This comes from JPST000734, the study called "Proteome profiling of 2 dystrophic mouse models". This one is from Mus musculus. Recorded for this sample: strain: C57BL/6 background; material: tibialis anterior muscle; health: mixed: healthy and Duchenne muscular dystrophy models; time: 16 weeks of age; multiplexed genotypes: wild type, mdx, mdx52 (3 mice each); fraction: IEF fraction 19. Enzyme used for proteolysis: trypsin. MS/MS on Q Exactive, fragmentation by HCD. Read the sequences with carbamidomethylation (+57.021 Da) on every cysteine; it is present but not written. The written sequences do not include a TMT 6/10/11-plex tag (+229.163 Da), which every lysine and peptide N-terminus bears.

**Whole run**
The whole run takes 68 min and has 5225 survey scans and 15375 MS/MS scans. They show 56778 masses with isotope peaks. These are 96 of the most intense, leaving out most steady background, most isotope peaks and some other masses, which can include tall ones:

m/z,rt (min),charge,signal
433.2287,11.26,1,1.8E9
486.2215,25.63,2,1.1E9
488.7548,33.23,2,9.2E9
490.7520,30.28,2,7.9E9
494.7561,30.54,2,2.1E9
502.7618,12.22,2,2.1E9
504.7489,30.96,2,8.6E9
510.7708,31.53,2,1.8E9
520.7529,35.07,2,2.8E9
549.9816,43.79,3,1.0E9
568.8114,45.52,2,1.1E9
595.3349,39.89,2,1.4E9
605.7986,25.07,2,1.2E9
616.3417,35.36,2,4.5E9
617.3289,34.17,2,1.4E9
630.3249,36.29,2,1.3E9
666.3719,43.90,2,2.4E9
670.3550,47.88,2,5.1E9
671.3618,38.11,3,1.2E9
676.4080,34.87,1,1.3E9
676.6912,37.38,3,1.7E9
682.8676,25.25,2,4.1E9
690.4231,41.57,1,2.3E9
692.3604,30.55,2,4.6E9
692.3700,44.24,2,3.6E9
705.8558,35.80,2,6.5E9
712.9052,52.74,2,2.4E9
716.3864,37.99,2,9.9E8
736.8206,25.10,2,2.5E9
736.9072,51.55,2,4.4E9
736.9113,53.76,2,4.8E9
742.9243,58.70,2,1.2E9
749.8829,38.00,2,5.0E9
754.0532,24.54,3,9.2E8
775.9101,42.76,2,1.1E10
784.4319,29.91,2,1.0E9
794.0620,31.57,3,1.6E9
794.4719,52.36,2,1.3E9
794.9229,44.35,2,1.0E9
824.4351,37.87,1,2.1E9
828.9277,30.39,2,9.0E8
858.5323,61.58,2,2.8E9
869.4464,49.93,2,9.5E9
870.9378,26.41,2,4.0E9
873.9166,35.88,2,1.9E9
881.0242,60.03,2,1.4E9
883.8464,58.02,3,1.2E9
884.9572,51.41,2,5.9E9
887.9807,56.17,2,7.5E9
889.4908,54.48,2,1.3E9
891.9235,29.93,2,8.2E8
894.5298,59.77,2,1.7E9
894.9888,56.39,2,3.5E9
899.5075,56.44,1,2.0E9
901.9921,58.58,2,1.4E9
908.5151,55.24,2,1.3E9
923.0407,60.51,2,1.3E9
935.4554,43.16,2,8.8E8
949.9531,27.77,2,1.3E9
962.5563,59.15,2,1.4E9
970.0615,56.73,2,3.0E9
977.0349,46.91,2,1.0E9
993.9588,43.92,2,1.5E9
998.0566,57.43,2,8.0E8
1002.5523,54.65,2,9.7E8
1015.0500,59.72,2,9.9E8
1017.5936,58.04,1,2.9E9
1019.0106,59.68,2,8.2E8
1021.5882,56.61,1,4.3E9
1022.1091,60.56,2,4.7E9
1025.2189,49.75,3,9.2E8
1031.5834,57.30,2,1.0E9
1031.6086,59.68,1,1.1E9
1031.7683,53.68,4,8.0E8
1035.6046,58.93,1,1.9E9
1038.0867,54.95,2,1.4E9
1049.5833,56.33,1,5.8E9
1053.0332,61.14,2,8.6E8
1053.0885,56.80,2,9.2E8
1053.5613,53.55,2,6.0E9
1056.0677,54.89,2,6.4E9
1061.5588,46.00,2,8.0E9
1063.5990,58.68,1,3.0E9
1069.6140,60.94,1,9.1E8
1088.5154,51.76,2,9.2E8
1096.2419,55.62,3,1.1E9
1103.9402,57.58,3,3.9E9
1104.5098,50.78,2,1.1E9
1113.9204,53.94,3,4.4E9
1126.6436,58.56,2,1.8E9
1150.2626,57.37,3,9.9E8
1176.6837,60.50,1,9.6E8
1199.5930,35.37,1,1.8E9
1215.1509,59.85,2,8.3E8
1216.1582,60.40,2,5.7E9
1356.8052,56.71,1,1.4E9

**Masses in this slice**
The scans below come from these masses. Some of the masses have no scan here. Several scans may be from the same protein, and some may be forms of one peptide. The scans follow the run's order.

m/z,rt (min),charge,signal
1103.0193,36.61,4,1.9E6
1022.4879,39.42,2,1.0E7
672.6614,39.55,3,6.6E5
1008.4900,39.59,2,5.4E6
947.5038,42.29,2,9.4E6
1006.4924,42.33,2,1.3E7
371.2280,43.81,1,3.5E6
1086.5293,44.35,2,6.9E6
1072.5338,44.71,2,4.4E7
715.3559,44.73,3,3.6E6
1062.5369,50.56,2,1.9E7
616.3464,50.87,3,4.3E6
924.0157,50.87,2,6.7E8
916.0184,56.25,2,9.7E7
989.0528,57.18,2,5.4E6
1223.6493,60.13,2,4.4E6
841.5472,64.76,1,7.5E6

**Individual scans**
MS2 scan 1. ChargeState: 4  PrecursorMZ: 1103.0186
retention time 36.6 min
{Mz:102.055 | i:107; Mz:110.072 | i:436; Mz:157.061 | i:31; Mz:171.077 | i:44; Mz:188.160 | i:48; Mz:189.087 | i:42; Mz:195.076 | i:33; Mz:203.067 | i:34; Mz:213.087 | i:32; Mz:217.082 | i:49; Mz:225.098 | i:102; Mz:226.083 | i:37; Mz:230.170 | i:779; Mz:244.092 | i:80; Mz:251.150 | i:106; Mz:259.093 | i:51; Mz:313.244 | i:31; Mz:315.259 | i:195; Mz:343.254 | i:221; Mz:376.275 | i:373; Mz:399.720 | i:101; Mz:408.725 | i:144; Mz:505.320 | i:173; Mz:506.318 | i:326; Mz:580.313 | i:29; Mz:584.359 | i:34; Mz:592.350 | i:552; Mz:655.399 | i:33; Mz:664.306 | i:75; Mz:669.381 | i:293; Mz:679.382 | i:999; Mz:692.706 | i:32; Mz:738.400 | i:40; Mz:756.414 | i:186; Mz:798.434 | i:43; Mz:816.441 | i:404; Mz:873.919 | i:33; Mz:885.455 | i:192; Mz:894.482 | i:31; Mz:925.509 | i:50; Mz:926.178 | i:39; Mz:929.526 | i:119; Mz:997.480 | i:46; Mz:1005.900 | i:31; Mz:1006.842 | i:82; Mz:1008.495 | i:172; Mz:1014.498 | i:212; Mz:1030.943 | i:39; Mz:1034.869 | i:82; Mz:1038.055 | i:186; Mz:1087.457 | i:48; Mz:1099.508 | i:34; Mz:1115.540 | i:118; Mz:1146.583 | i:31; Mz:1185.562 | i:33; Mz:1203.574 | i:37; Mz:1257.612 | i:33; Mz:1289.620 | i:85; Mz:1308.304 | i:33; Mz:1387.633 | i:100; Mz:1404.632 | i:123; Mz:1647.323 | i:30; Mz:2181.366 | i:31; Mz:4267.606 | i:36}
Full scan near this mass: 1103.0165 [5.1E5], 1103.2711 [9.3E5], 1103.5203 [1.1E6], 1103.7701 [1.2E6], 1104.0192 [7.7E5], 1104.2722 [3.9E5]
Potential peptides:
#1 IYYSEETSSDQGNEDEEEPKEASSSTELHSSEK, firm, 99%
Source protein: 1-phosphatidylinositol 4,5-bisphosphate phosphodiesterase gamma-1 (Plcg1, Q62077)
Fragment matches:
- 376.275: y1
- 505.320: y2
- 592.350: y3
- 679.382: y4
- 816.441: y5
- 408.725: y5++
- 929.526: y6
- 580.313: y8++
- 1038.055: y15++
- 343.254: b1
- 506.318: b2
- 669.381: b3
- 756.414: b4
- 885.455: b5
- 1014.498: b6
- 1115.540: b7
- 1289.620: b9
- 1404.632: b10
- 798.434: y5-H2O
- 399.720: y5-H2O++
- 738.400: b4-H2O
- 315.259: a1
- 171.077: internal TS-H2O
- 189.087: internal TS
- 203.067: internal SD
- 217.082: internal SE
- 225.098: internal HS
- 244.092: internal DQ
- 251.150: internal LH
- 259.093: internal EE
- 584.359: internal EPK
- 655.399: internal PKEA
- 102.055: imm(E)
- 110.072: imm(H)
- 230.170: tag ion

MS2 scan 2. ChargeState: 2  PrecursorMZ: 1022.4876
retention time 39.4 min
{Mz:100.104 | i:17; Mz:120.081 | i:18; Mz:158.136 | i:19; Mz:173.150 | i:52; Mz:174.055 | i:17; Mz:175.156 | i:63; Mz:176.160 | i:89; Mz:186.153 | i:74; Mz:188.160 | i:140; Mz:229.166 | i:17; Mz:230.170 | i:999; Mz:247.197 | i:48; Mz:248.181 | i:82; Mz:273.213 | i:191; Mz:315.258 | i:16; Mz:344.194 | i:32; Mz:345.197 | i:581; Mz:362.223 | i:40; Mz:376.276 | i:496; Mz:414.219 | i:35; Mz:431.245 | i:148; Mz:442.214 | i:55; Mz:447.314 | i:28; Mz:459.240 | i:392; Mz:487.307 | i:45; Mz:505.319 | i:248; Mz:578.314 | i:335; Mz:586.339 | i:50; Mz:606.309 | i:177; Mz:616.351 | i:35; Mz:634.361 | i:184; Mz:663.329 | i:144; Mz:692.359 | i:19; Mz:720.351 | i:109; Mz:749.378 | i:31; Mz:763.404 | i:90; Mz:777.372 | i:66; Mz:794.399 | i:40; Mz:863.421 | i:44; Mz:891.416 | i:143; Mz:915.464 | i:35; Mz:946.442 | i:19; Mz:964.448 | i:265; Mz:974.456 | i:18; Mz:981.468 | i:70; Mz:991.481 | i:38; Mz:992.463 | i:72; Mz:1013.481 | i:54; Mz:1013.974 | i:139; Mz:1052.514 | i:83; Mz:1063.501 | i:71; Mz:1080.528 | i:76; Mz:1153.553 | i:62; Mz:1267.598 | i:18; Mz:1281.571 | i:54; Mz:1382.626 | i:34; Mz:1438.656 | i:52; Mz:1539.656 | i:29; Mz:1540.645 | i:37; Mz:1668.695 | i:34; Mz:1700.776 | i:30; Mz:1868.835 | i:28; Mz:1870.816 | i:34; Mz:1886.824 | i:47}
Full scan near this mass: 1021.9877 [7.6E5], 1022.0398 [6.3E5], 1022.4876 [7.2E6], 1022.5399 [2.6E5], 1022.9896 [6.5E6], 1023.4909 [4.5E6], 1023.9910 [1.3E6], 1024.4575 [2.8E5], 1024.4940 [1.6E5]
Potential peptides:
#1 DNFGGGNTAW(+31.99)EEEK, good, 90%
Source protein: Protein disulfide isomerase Creld1 (Creld1, Q91XD7)
Fragment matches:
- 376.276: y1
- 505.319: y2
- 634.361: y3
- 763.404: y4
- 981.468: y5
- 1052.514: y6
- 1153.553: y7
- 1267.598: y8
- 1438.656: y11
- 345.197: b1
- 459.240: b2
- 606.309: b3
- 663.329: b4
- 720.351: b5
- 777.372: b6
- 891.416: b7
- 992.463: b8
- 1063.501: b9
- 1281.571: b10
- 1539.656: b12
- 1668.695: b13
- 487.307: y2-H2O
- 616.351: y3-H2O
- 964.448: y5-NH3
- 442.214: b2-NH3
- 974.456: b8-H2O
- 431.245: a2
- 578.314: a3
- 692.359: a5
- 749.378: a6
- 863.421: a7
- 1013.481: prec-H2O++
- 1013.974: prec-NH3++
- 120.081: imm(F)
- 230.170: tag ion

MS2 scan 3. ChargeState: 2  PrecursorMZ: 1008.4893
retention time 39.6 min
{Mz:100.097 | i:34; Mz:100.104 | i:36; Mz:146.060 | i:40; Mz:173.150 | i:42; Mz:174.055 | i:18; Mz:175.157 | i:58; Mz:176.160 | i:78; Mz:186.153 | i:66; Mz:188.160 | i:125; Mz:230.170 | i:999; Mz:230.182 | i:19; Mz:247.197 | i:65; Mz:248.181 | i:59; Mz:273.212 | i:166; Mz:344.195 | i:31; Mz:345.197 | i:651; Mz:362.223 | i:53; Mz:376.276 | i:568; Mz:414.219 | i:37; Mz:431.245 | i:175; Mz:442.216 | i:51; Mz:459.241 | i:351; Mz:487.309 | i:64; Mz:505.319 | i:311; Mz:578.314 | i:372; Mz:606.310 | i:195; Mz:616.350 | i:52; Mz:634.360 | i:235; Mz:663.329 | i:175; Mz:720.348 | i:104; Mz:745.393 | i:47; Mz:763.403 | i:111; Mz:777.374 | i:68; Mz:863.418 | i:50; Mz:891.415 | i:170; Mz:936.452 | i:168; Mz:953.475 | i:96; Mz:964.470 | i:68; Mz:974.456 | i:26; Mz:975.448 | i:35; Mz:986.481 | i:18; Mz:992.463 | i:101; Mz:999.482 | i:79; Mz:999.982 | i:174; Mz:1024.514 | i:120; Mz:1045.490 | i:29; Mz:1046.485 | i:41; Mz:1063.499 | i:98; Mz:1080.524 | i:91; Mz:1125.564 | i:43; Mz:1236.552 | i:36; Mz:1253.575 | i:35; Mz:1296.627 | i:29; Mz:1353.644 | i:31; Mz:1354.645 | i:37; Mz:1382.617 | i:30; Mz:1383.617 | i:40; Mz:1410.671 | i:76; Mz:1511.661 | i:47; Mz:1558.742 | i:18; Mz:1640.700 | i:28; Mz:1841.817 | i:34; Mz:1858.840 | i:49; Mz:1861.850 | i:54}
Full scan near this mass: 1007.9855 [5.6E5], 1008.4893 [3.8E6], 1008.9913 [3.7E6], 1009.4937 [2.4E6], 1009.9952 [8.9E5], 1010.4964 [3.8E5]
Against scan 2, the neutral mass is about 28.00 Da lighter. The peaks in common include that scan's b6, b7, b8, b9, y1, y2, y3 and y4. Moved by the same mass: scan 2's b10 to 1253.575, b12 to 1511.661, b13 to 1640.700, y5 to 953.475, y6 to 1024.514.
Potential peptides:
#1 DNFGGGNTAW(+3.99)EEEK, good, 90%
Source protein: Protein disulfide isomerase Creld1 (Creld1, Q91XD7)
Fragment matches:
- 376.276: y1
- 505.319: y2
- 634.360: y3
- 763.403: y4
- 953.475: y5
- 1024.514: y6
- 1125.564: y7
- 1296.627: y9
- 1353.644: y10
- 1410.671: y11
- 345.197: b1
- 459.241: b2
- 606.310: b3
- 663.329: b4
- 720.348: b5
- 777.374: b6
- 891.415: b7
- 992.463: b8
- 1063.499: b9
- 1253.575: b10
- 1382.617: b11
- 1511.661: b12
- 1640.700: b13
- 487.309: y2-H2O
- 616.350: y3-H2O
- 745.393: y4-H2O
- 936.452: y5-NH3
- 442.216: b2-NH3
- 974.456: b8-H2O
- 1045.490: b9-H2O
- 1236.552: b10-NH3
- 431.245: a2
- 578.314: a3
- 863.418: a7
- 964.470: a8
- 999.482: prec-H2O++
- 999.982: prec-NH3++
- 230.170: tag ion
- 1354.645: y10 iso1
- 1383.617: b11 iso1

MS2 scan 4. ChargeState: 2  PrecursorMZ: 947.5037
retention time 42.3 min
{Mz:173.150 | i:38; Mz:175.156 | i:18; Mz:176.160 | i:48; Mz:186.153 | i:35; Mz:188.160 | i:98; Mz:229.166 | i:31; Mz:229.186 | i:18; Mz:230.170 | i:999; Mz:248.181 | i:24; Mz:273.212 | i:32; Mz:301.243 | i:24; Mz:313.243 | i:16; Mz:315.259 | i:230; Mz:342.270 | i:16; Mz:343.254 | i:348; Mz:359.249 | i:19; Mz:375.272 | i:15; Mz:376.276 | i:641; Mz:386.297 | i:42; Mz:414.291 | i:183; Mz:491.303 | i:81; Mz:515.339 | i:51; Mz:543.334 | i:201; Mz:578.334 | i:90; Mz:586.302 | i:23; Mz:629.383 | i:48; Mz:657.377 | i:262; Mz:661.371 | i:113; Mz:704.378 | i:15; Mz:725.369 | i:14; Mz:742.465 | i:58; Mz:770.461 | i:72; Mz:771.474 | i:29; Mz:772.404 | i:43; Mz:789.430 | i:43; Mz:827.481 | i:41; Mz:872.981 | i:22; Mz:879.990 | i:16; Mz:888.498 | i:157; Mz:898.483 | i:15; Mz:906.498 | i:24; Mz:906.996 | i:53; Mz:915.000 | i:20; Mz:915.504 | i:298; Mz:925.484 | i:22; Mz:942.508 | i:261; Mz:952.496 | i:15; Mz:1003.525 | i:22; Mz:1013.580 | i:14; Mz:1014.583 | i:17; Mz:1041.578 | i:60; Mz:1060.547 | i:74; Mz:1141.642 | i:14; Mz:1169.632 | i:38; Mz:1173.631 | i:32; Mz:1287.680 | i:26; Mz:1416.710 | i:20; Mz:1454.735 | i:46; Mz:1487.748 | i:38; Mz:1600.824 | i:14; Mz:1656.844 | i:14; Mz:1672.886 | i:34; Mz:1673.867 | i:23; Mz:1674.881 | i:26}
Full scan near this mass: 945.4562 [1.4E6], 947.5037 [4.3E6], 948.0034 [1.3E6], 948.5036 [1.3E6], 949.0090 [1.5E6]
Potential peptides:
#1 IAENLGDVQM(+15.99)SDK, firm, 99%
Source protein: Mitochondrial disaggregase (Clpb, Q60649)
Fragment matches:
- 376.276: y1
- 491.303: y2
- 578.334: y3
- 725.369: y4
- 952.496: y6
- 343.254: b1
- 414.291: b2
- 543.334: b3
- 657.377: b4
- 770.461: b5
- 827.481: b6
- 942.508: b7
- 1041.578: b8
- 1169.632: b9
- 359.249: y1-NH3
- 661.371: y4-CH4SO
- 789.430: y5-CH4SO
- 888.498: y6-CH4SO
- 1003.525: y7-CH4SO
- 1060.547: y8-CH4SO
- 1173.631: y9-CH4SO
- 1287.680: y10-CH4SO
- 1416.710: y11-CH4SO
- 1487.748: y12-CH4SO
- 925.484: b7-NH3
- 1454.735: b12-CH4SO
- 315.259: a1
- 386.297: a2
- 515.339: a3
- 629.383: a4
- 742.465: a5
- 1013.580: a8
- 1141.642: a9
- 915.504: prec-CH4SO++
- 230.170: tag ion
- 1014.583: a8 iso1

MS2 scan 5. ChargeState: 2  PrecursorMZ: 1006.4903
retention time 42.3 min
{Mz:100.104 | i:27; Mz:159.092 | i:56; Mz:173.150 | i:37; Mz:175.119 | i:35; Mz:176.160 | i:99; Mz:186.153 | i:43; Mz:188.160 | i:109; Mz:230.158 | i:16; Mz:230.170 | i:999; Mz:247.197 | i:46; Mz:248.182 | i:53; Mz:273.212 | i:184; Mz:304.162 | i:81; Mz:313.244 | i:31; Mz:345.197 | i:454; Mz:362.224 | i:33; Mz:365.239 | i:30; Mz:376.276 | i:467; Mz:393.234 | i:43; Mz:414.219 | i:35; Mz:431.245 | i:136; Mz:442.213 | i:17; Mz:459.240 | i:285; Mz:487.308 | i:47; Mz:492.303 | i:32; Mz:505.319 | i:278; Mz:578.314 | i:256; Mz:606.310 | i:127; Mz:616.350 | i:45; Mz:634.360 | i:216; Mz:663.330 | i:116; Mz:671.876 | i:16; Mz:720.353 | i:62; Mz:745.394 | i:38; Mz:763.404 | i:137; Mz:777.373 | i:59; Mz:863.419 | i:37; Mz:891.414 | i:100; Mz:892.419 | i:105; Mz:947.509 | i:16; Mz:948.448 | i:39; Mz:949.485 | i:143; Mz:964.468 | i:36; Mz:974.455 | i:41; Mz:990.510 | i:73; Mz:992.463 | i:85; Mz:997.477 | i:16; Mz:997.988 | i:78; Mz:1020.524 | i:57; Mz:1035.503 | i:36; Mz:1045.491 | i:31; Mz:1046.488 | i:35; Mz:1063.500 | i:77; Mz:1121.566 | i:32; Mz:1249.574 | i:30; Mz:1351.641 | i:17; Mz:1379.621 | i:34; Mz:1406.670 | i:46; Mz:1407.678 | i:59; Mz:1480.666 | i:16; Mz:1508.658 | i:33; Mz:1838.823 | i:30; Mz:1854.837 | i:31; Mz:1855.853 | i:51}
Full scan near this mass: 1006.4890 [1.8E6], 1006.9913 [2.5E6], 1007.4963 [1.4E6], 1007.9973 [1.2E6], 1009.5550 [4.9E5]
Relative to scan 3, the neutral mass is about 4.00 Da lighter. Recurring here: scan 3's b6, b7, b8, b9, y1, y2, y3 and y4. Moved by the same mass: scan 3's b10 to 1249.574, y5 to 949.485, y6 to 1020.524, y7 to 1121.566, y11 to 1406.670.
Potential peptides:
#1 DNFGGGNTAWEEEK, firm, 99%
Source protein: Protein disulfide isomerase Creld1 (Creld1, Q91XD7)
Fragment matches:
- 376.276: y1
- 505.319: y2
- 634.360: y3
- 763.404: y4
- 949.485: y5
- 1020.524: y6
- 1121.566: y7
- 1406.670: y11
- 345.197: b1
- 459.240: b2
- 606.310: b3
- 663.330: b4
- 720.353: b5
- 777.373: b6
- 891.414: b7
- 992.463: b8
- 1063.500: b9
- 1249.574: b10
- 487.308: y2-H2O
- 616.350: y3-H2O
- 745.394: y4-H2O
- 442.213: b2-NH3
- 974.455: b8-H2O
- 1045.491: b9-H2O
- 431.245: a2
- 578.314: a3
- 863.419: a7
- 964.468: a8
- 1035.503: a9
- 997.477: prec-H2O++
- 159.092: imm(W)
- 230.170: tag ion
- 892.419: b7 iso1
- 1046.488: b9-H2O iso1
- 1407.678: y11 iso1

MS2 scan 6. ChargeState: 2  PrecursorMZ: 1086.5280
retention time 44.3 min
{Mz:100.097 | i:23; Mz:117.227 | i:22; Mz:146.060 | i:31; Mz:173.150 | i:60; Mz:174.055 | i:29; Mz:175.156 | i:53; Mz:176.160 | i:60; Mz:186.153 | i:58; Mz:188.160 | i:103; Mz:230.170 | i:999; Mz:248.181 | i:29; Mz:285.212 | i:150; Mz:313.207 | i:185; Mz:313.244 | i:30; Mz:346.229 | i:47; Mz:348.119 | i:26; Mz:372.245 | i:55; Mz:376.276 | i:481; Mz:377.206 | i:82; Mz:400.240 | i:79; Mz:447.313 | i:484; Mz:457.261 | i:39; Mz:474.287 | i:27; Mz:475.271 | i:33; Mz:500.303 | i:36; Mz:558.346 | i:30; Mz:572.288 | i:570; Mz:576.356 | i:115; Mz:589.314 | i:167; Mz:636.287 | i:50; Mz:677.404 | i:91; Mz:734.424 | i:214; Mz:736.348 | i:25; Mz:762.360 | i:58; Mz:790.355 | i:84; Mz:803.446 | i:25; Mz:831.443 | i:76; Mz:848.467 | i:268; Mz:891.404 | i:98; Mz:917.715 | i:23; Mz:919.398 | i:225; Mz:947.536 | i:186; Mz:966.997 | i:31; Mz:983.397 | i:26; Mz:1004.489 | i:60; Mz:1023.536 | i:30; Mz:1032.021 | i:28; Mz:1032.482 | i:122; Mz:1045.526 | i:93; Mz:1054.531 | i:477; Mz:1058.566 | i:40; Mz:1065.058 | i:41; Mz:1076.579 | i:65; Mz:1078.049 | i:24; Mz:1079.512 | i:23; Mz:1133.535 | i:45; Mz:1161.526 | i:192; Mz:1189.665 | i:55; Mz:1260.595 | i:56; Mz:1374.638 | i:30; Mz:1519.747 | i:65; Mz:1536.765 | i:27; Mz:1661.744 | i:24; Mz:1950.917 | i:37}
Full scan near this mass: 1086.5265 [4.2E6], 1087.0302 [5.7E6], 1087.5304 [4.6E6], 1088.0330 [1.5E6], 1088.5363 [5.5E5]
Potential peptides:
#1 M(+15.99)SGDW(+31.99)ELEVNGTEAK, good, 90%
Source protein: Complement component 1 Q subcomponent-binding protein, mitochondrial (C1qbp, O35658)
Fragment matches:
- 376.276: y1
- 447.313: y2
- 576.356: y3
- 677.404: y4
- 734.424: y5
- 848.467: y6
- 947.536: y7
- 1076.579: y8
- 1189.665: y9
- 1536.765: y11
- 377.206: b1
- 636.287: b4
- 983.397: b6
- 558.346: y3-H2O
- 831.443: y6-NH3
- 1058.566: y8-H2O
- 1519.747: y11-NH3
- 400.240: b2-CH4SO
- 457.261: b3-CH4SO
- 572.288: b4-CH4SO
- 790.355: b5-CH4SO
- 919.398: b6-CH4SO
- 1032.482: b7-CH4SO
- 1161.526: b8-CH4SO
- 1260.595: b9-CH4SO
- 1374.638: b10-CH4SO
- 1661.744: b13-CH4SO
- 1054.531: prec-CH4SO++
- 230.170: tag ion

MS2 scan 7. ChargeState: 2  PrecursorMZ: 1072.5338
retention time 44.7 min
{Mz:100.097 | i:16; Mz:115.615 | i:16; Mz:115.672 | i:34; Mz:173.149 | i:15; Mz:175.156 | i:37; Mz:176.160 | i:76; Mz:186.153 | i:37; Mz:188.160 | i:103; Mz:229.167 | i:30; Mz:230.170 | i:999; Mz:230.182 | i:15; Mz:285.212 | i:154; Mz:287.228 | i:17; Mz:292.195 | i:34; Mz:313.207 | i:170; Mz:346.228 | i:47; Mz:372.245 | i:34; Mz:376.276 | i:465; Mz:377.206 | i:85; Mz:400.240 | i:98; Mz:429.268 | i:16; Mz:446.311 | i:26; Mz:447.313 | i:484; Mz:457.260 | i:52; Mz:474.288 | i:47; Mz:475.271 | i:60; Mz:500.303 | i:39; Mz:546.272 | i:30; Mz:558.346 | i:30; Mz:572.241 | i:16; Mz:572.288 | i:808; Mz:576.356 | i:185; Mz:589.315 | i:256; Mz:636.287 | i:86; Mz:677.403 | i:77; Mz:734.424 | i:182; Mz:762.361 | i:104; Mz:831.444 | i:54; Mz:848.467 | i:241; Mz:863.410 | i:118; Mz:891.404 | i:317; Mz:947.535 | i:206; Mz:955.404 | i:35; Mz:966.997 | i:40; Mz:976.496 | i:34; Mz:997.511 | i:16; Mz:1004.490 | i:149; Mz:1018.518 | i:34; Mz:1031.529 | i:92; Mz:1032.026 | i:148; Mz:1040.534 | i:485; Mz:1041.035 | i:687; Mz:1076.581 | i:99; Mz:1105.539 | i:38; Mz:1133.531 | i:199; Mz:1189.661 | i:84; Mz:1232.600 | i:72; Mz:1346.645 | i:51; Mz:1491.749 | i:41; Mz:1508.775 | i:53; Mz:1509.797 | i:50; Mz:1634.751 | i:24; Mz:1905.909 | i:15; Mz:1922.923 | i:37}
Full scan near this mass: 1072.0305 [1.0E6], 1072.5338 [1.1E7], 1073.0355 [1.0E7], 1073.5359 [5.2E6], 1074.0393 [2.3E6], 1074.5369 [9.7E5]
Compared with scan 6, the neutral mass is about 27.99 Da lighter. Shared peaks include that scan's y2, y3, y4, y5, y6, y7, y8 and y9. Moved by the same mass: scan 6's b6 to 955.404, y11 to 1508.775.
Potential peptides:
#1 M(+15.99)SGDW(+3.99)ELEVNGTEAK, good, 90%
Source protein: Complement component 1 Q subcomponent-binding protein, mitochondrial (C1qbp, O35658)
Fragment matches:
- 376.276: y1
- 447.313: y2
- 576.356: y3
- 677.403: y4
- 734.424: y5
- 848.467: y6
- 947.535: y7
- 1076.581: y8
- 1189.661: y9
- 1508.775: y11
- 377.206: b1
- 636.287: b4
- 955.404: b6
- 558.346: y3-H2O
- 831.444: y6-NH3
- 1491.749: y11-NH3
- 400.240: b2-CH4SO
- 457.260: b3-CH4SO
- 572.288: b4-CH4SO
- 762.361: b5-CH4SO
- 891.404: b6-CH4SO
- 1004.490: b7-CH4SO
- 1133.531: b8-CH4SO
- 1232.600: b9-CH4SO
- 1346.645: b10-CH4SO
- 1040.534: prec-CH4SO++
- 230.170: tag ion
- 1041.035: prec-CH4SO++ iso1

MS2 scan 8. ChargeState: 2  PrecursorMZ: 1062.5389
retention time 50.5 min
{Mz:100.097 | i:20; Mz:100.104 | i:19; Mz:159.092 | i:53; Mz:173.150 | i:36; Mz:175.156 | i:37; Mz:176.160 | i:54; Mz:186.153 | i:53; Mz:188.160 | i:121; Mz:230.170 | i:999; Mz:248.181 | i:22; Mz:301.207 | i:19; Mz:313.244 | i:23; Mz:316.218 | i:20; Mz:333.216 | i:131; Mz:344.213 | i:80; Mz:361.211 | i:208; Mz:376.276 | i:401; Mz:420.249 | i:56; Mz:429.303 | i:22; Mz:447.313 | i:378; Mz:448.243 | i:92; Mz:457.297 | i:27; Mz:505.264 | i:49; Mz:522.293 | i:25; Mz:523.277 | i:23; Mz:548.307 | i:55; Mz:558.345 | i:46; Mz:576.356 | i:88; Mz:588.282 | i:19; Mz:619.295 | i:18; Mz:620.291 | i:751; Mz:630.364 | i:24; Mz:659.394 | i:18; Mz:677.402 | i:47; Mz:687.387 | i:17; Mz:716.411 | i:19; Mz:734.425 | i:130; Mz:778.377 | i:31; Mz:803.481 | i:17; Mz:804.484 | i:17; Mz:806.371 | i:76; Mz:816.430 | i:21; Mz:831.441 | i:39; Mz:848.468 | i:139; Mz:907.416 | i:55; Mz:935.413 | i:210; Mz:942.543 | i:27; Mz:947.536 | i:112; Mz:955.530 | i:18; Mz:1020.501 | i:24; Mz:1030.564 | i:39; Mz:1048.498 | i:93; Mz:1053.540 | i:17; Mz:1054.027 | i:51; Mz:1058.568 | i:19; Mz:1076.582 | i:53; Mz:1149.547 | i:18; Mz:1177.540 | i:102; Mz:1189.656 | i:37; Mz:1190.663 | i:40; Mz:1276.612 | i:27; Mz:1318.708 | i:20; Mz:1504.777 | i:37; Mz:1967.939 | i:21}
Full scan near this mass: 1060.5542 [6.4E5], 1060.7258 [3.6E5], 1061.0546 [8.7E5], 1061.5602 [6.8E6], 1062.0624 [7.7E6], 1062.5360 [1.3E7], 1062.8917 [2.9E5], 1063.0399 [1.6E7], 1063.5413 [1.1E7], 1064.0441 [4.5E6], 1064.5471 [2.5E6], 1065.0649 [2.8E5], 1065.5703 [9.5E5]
Against scan 7, this peptide measures about 19.99 Da lighter. Recurring here: scan 7's y2, y3, y4, y5, y6, y7, y8 and y9. Shifted by that mass: that scan's b6 to 935.413.
Potential peptides:
#1 MSGDWELEVNGTEAK, firm, 99%
Source protein: Complement component 1 Q subcomponent-binding protein, mitochondrial (C1qbp, O35658)
Fragment matches:
- 376.276: y1
- 447.313: y2
- 576.356: y3
- 677.402: y4
- 734.425: y5
- 848.468: y6
- 947.536: y7
- 1076.582: y8
- 1189.656: y9
- 1318.708: y10
- 1504.777: y11
- 361.211: b1
- 448.243: b2
- 505.264: b3
- 620.291: b4
- 806.371: b5
- 935.413: b6
- 1048.498: b7
- 1177.540: b8
- 1276.612: b9
- 429.303: y2-H2O
- 558.345: y3-H2O
- 659.394: y4-H2O
- 716.411: y5-H2O
- 831.441: y6-NH3
- 1058.568: y8-H2O
- 333.216: a1
- 420.249: a2
- 778.377: a5
- 907.416: a6
- 1020.501: a7
- 1149.547: a8
- 1053.540: prec-H2O++
- 1054.027: prec-NH3++
- 159.092: imm(W)
- 230.170: tag ion
- 1190.663: y9 iso1

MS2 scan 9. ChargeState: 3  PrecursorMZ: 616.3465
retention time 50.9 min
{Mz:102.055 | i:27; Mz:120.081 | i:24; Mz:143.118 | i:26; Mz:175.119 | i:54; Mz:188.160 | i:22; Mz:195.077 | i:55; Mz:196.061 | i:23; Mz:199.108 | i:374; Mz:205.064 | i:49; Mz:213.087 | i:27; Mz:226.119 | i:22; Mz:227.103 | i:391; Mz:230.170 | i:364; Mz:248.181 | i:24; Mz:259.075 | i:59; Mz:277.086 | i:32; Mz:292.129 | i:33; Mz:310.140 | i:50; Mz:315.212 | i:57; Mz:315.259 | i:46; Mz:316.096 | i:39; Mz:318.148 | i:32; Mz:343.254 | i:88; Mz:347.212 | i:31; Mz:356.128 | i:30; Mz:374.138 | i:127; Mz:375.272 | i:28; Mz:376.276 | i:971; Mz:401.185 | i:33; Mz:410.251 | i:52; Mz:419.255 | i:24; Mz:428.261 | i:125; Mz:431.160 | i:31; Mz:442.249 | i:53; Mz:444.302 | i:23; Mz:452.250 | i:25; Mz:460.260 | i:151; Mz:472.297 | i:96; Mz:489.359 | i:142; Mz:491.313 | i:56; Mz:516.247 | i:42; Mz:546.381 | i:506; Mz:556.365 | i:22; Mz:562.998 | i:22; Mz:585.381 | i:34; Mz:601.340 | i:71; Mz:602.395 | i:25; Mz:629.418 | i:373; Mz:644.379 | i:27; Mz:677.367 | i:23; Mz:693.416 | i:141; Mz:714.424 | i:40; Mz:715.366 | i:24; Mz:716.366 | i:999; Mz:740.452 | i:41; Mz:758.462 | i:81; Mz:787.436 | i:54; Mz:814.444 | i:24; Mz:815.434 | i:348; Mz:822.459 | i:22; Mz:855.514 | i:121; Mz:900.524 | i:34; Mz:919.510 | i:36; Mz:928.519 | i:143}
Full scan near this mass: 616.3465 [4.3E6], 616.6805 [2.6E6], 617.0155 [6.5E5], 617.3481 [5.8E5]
Potential peptides:
#1 LEEDVLPEM(+15.99)GIK, firm, 99%
Source protein: Serine (or cysteine) peptidase inhibitor, clade A, member 3K (Serpina3k, A0A0R4J0I1)
Fragment matches:
- 376.276: y1
- 489.359: y2
- 546.381: y3
- 693.416: y4
- 347.212: y4++
- 822.459: y5
- 919.510: y6
- 460.260: y6++
- 343.254: b1
- 472.297: b2
- 601.340: b3
- 716.366: b4
- 815.434: b5
- 928.519: b6
- 629.418: y4-CH4SO
- 315.212: y4-CH4SO++
- 758.462: y5-CH4SO
- 855.514: y6-CH4SO
- 428.261: y6-CH4SO++
- 315.259: a1
- 444.302: a2
- 787.436: a5
- 900.524: a6
- 199.108: internal PE-CO
- 205.064: internal M(+15.99)G
- 227.103: internal PE
- 259.075: internal EM(+15.99)-H2O
- 277.086: internal EM(+15.99)
- 318.148: internal M(+15.99)GI
- 356.128: internal PEM(+15.99)-H2O
- 374.138: internal PEM(+15.99)
- 431.160: internal PEM(+15.99)G
- 102.055: imm(E)
- 230.170: tag ion

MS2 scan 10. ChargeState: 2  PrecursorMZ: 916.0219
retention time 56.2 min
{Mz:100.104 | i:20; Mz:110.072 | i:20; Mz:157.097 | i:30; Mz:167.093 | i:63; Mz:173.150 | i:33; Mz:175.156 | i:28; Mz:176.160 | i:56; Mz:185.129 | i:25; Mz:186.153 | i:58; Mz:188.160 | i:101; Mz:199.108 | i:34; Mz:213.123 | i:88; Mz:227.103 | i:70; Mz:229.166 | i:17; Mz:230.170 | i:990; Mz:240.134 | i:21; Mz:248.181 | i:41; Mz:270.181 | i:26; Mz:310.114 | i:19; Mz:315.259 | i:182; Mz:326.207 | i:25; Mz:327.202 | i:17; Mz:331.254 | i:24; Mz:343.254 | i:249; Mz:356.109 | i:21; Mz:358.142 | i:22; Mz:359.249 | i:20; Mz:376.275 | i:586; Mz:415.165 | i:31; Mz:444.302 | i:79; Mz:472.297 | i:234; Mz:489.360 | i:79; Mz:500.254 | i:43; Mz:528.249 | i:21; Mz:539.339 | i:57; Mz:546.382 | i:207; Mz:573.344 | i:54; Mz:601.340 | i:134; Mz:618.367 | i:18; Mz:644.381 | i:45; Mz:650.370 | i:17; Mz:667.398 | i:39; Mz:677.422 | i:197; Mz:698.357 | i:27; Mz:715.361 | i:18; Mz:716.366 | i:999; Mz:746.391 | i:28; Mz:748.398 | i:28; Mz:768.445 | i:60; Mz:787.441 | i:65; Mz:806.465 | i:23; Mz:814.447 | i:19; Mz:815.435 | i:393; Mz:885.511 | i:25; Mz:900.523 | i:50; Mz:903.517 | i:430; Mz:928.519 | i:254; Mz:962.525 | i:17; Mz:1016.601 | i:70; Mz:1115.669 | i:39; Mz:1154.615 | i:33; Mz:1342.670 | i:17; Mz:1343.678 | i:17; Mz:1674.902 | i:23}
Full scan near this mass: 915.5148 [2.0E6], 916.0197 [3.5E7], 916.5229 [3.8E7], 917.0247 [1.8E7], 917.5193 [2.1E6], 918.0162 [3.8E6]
Relative to scan 9, this peptide measures about 15.99 Da lighter. The peaks in common include scan 9's b2, b3, b4, b5, b6, y1, y2 and y3. Moved by the same mass: scan 9's y4 to 677.422, y5 to 806.465, y6 to 903.517.
Potential peptides:
#1 LEEDVLPEMGIK, firm, 99%
Source protein: Serine (or cysteine) peptidase inhibitor, clade A, member 3K (Serpina3k, A0A0R4J0I1)
Fragment matches:
- 376.275: y1
- 489.360: y2
- 546.382: y3
- 677.422: y4
- 806.465: y5
- 903.517: y6
- 1016.601: y7
- 1115.669: y8
- 343.254: b1
- 472.297: b2
- 601.340: b3
- 716.366: b4
- 815.435: b5
- 928.519: b6
- 1154.615: b8
- 1342.670: b10
- 359.249: y1-NH3
- 885.511: y6-H2O
- 698.357: b4-H2O
- 315.259: a1
- 444.302: a2
- 573.344: a3
- 787.441: a5
- 900.523: a6
- 199.108: internal PE-CO
- 227.103: internal PE
- 358.142: internal PEM
- 415.165: internal PEMG
- 528.249: internal PEMGI
- 230.170: tag ion
- 1343.678: b10 iso1

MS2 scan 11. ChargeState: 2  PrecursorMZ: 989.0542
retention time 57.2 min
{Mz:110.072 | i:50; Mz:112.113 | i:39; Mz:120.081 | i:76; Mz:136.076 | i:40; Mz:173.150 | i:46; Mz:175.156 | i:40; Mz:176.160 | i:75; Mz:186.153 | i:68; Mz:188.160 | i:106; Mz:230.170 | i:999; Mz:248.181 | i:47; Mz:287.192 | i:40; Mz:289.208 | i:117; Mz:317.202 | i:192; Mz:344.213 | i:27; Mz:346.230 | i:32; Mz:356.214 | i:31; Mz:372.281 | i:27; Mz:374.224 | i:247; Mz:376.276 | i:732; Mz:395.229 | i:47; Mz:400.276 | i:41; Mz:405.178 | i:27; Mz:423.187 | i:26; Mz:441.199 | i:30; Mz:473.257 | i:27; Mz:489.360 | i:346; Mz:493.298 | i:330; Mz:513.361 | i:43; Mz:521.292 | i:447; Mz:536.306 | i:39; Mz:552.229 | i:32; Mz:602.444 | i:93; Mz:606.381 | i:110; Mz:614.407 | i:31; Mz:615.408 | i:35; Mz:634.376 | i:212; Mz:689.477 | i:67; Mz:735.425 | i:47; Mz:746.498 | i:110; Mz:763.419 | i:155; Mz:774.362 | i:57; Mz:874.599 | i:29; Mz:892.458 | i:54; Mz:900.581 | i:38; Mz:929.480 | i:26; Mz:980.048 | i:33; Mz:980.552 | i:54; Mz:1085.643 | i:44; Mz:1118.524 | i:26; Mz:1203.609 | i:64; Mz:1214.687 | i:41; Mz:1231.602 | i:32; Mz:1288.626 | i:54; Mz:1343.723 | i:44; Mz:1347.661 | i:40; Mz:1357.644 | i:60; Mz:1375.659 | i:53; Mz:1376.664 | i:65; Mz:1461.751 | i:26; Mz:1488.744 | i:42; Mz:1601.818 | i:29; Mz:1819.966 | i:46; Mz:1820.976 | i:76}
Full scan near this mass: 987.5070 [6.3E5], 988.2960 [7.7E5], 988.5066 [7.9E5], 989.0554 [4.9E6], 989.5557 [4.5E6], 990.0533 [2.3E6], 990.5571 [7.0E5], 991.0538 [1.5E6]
Potential peptides:
#1 SGFIEED(-18.01)ELGSILK, fair, 75%
#2 SGFIEEDE(-18.01)LGSILK, speculative, 10%
These differ only in where the modification sits.
Source protein: Parvalbumin alpha (Pvalb, P32848)
Fragment matches, taking the likeliest candidate:
- 376.276: y1
- 489.360: y2
- 602.444: y3
- 689.477: y4
- 746.498: y5
- 1085.643: y8
- 1214.687: y9
- 1343.723: y10
- 317.202: b1
- 374.224: b2
- 521.292: b3
- 634.376: b4
- 763.419: b5
- 892.458: b6
- 1118.524: b8
- 1231.602: b9
- 1288.626: b10
- 1375.659: b11
- 1488.744: b12
- 1601.818: b13
- 356.214: b2-H2O
- 1357.644: b11-H2O
- 289.208: a1
- 346.230: a2
- 493.298: a3
- 606.381: a4
- 735.425: a5
- 1203.609: a9
- 1347.661: a11
- 980.048: prec-H2O++
- 120.081: imm(F)
- 230.170: tag ion
- 980.552: prec-H2O++ iso1
- 1376.664: b11 iso1

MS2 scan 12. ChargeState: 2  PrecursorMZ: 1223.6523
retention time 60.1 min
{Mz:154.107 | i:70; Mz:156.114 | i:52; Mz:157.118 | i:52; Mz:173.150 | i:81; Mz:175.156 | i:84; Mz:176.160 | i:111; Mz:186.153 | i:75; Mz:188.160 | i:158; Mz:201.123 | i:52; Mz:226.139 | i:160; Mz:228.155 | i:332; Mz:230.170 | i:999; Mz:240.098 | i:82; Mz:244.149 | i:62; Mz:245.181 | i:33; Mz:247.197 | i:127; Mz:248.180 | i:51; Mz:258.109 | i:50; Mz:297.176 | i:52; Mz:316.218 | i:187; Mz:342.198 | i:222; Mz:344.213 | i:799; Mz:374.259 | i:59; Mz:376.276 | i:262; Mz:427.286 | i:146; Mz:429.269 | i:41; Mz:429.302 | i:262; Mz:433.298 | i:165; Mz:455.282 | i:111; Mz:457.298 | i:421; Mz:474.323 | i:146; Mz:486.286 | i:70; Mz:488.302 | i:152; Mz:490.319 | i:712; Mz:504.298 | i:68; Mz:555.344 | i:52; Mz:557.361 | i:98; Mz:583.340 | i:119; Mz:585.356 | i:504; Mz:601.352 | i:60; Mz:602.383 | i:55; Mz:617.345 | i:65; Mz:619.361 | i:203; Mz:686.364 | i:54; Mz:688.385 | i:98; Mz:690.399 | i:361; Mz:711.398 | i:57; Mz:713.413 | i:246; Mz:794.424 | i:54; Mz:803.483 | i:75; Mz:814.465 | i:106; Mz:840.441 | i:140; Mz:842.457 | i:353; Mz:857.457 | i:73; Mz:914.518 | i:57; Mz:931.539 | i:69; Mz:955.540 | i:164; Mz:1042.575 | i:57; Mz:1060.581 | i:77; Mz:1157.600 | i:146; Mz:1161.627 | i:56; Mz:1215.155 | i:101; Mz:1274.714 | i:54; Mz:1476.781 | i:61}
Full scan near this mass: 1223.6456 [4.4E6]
Potential peptides:
#1 NLQE(+14.02)EISDLTEQLGE(+14.02)GGK, tentative, 55%
#2 NLQEE(+14.02)ISDLTEQLGE(+14.02)GGK, speculative, 35%
These differ only in where the modification sits.
Source protein: Myosin-6 (Myh6, Q02566)
Fragment matches, taking the likeliest candidate:
- 376.276: y1
- 433.298: y2
- 490.319: y3
- 690.399: y5
- 803.483: y6
- 931.539: y7
- 1060.581: y8
- 1161.627: y9
- 1274.714: y10
- 1476.781: y12
- 344.213: b1
- 457.298: b2
- 585.356: b3
- 857.457: b5
- 914.518: y7-NH3
- 1042.575: y8-H2O
- 686.364: y11-H2O++
- 316.218: a1
- 429.302: a2
- 557.361: a3
- 1215.155: prec-NH3++
- 201.123: internal IS
- 240.098: internal EQ-H2O
- 258.109: internal EQ
- 230.170: tag ion

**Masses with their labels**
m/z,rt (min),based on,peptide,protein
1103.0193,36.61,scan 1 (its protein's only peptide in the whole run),IYYSEETSSDQGNEDEEEPKEASSSTELHSSEK,Plcg1 (rests on one peptide)
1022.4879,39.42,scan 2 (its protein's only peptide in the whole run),DNFGGGNTAW(+31.99)EEEK,Creld1 (rests on one peptide)
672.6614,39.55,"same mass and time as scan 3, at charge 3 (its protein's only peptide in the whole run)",DNFGGGNTAW(+3.99)EEEK,Creld1 (rests on one peptide)
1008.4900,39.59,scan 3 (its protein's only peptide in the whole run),DNFGGGNTAW(+3.99)EEEK,Creld1 (rests on one peptide)
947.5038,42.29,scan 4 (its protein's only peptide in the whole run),IAENLGDVQM(+15.99)SDK,Clpb (rests on one peptide)
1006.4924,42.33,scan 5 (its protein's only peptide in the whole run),DNFGGGNTAWEEEK,Creld1 (rests on one peptide)
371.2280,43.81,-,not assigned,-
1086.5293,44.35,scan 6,M(+15.99)SGDW(+31.99)ELEVNGTEAK,C1qbp
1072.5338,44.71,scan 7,M(+15.99)SGDW(+3.99)ELEVNGTEAK,C1qbp
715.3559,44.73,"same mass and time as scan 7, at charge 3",M(+15.99)SGDW(+3.99)ELEVNGTEAK,C1qbp
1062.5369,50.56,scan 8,MSGDWELEVNGTEAK,C1qbp
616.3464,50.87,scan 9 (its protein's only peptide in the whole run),LEEDVLPEM(+15.99)GIK,Serpina3k (rests on one peptide)
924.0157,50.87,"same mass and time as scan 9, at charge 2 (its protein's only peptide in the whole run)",LEEDVLPEM(+15.99)GIK,Serpina3k (rests on one peptide)
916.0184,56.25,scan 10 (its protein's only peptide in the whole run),LEEDVLPEMGIK,Serpina3k (rests on one peptide)
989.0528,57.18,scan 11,SGFIEED(-18.01)ELGSILK (site uncertain),Pvalb
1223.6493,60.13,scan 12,NLQE(+14.02)EISDLTEQLGE(+14.02)GGK (site uncertain),Myh6
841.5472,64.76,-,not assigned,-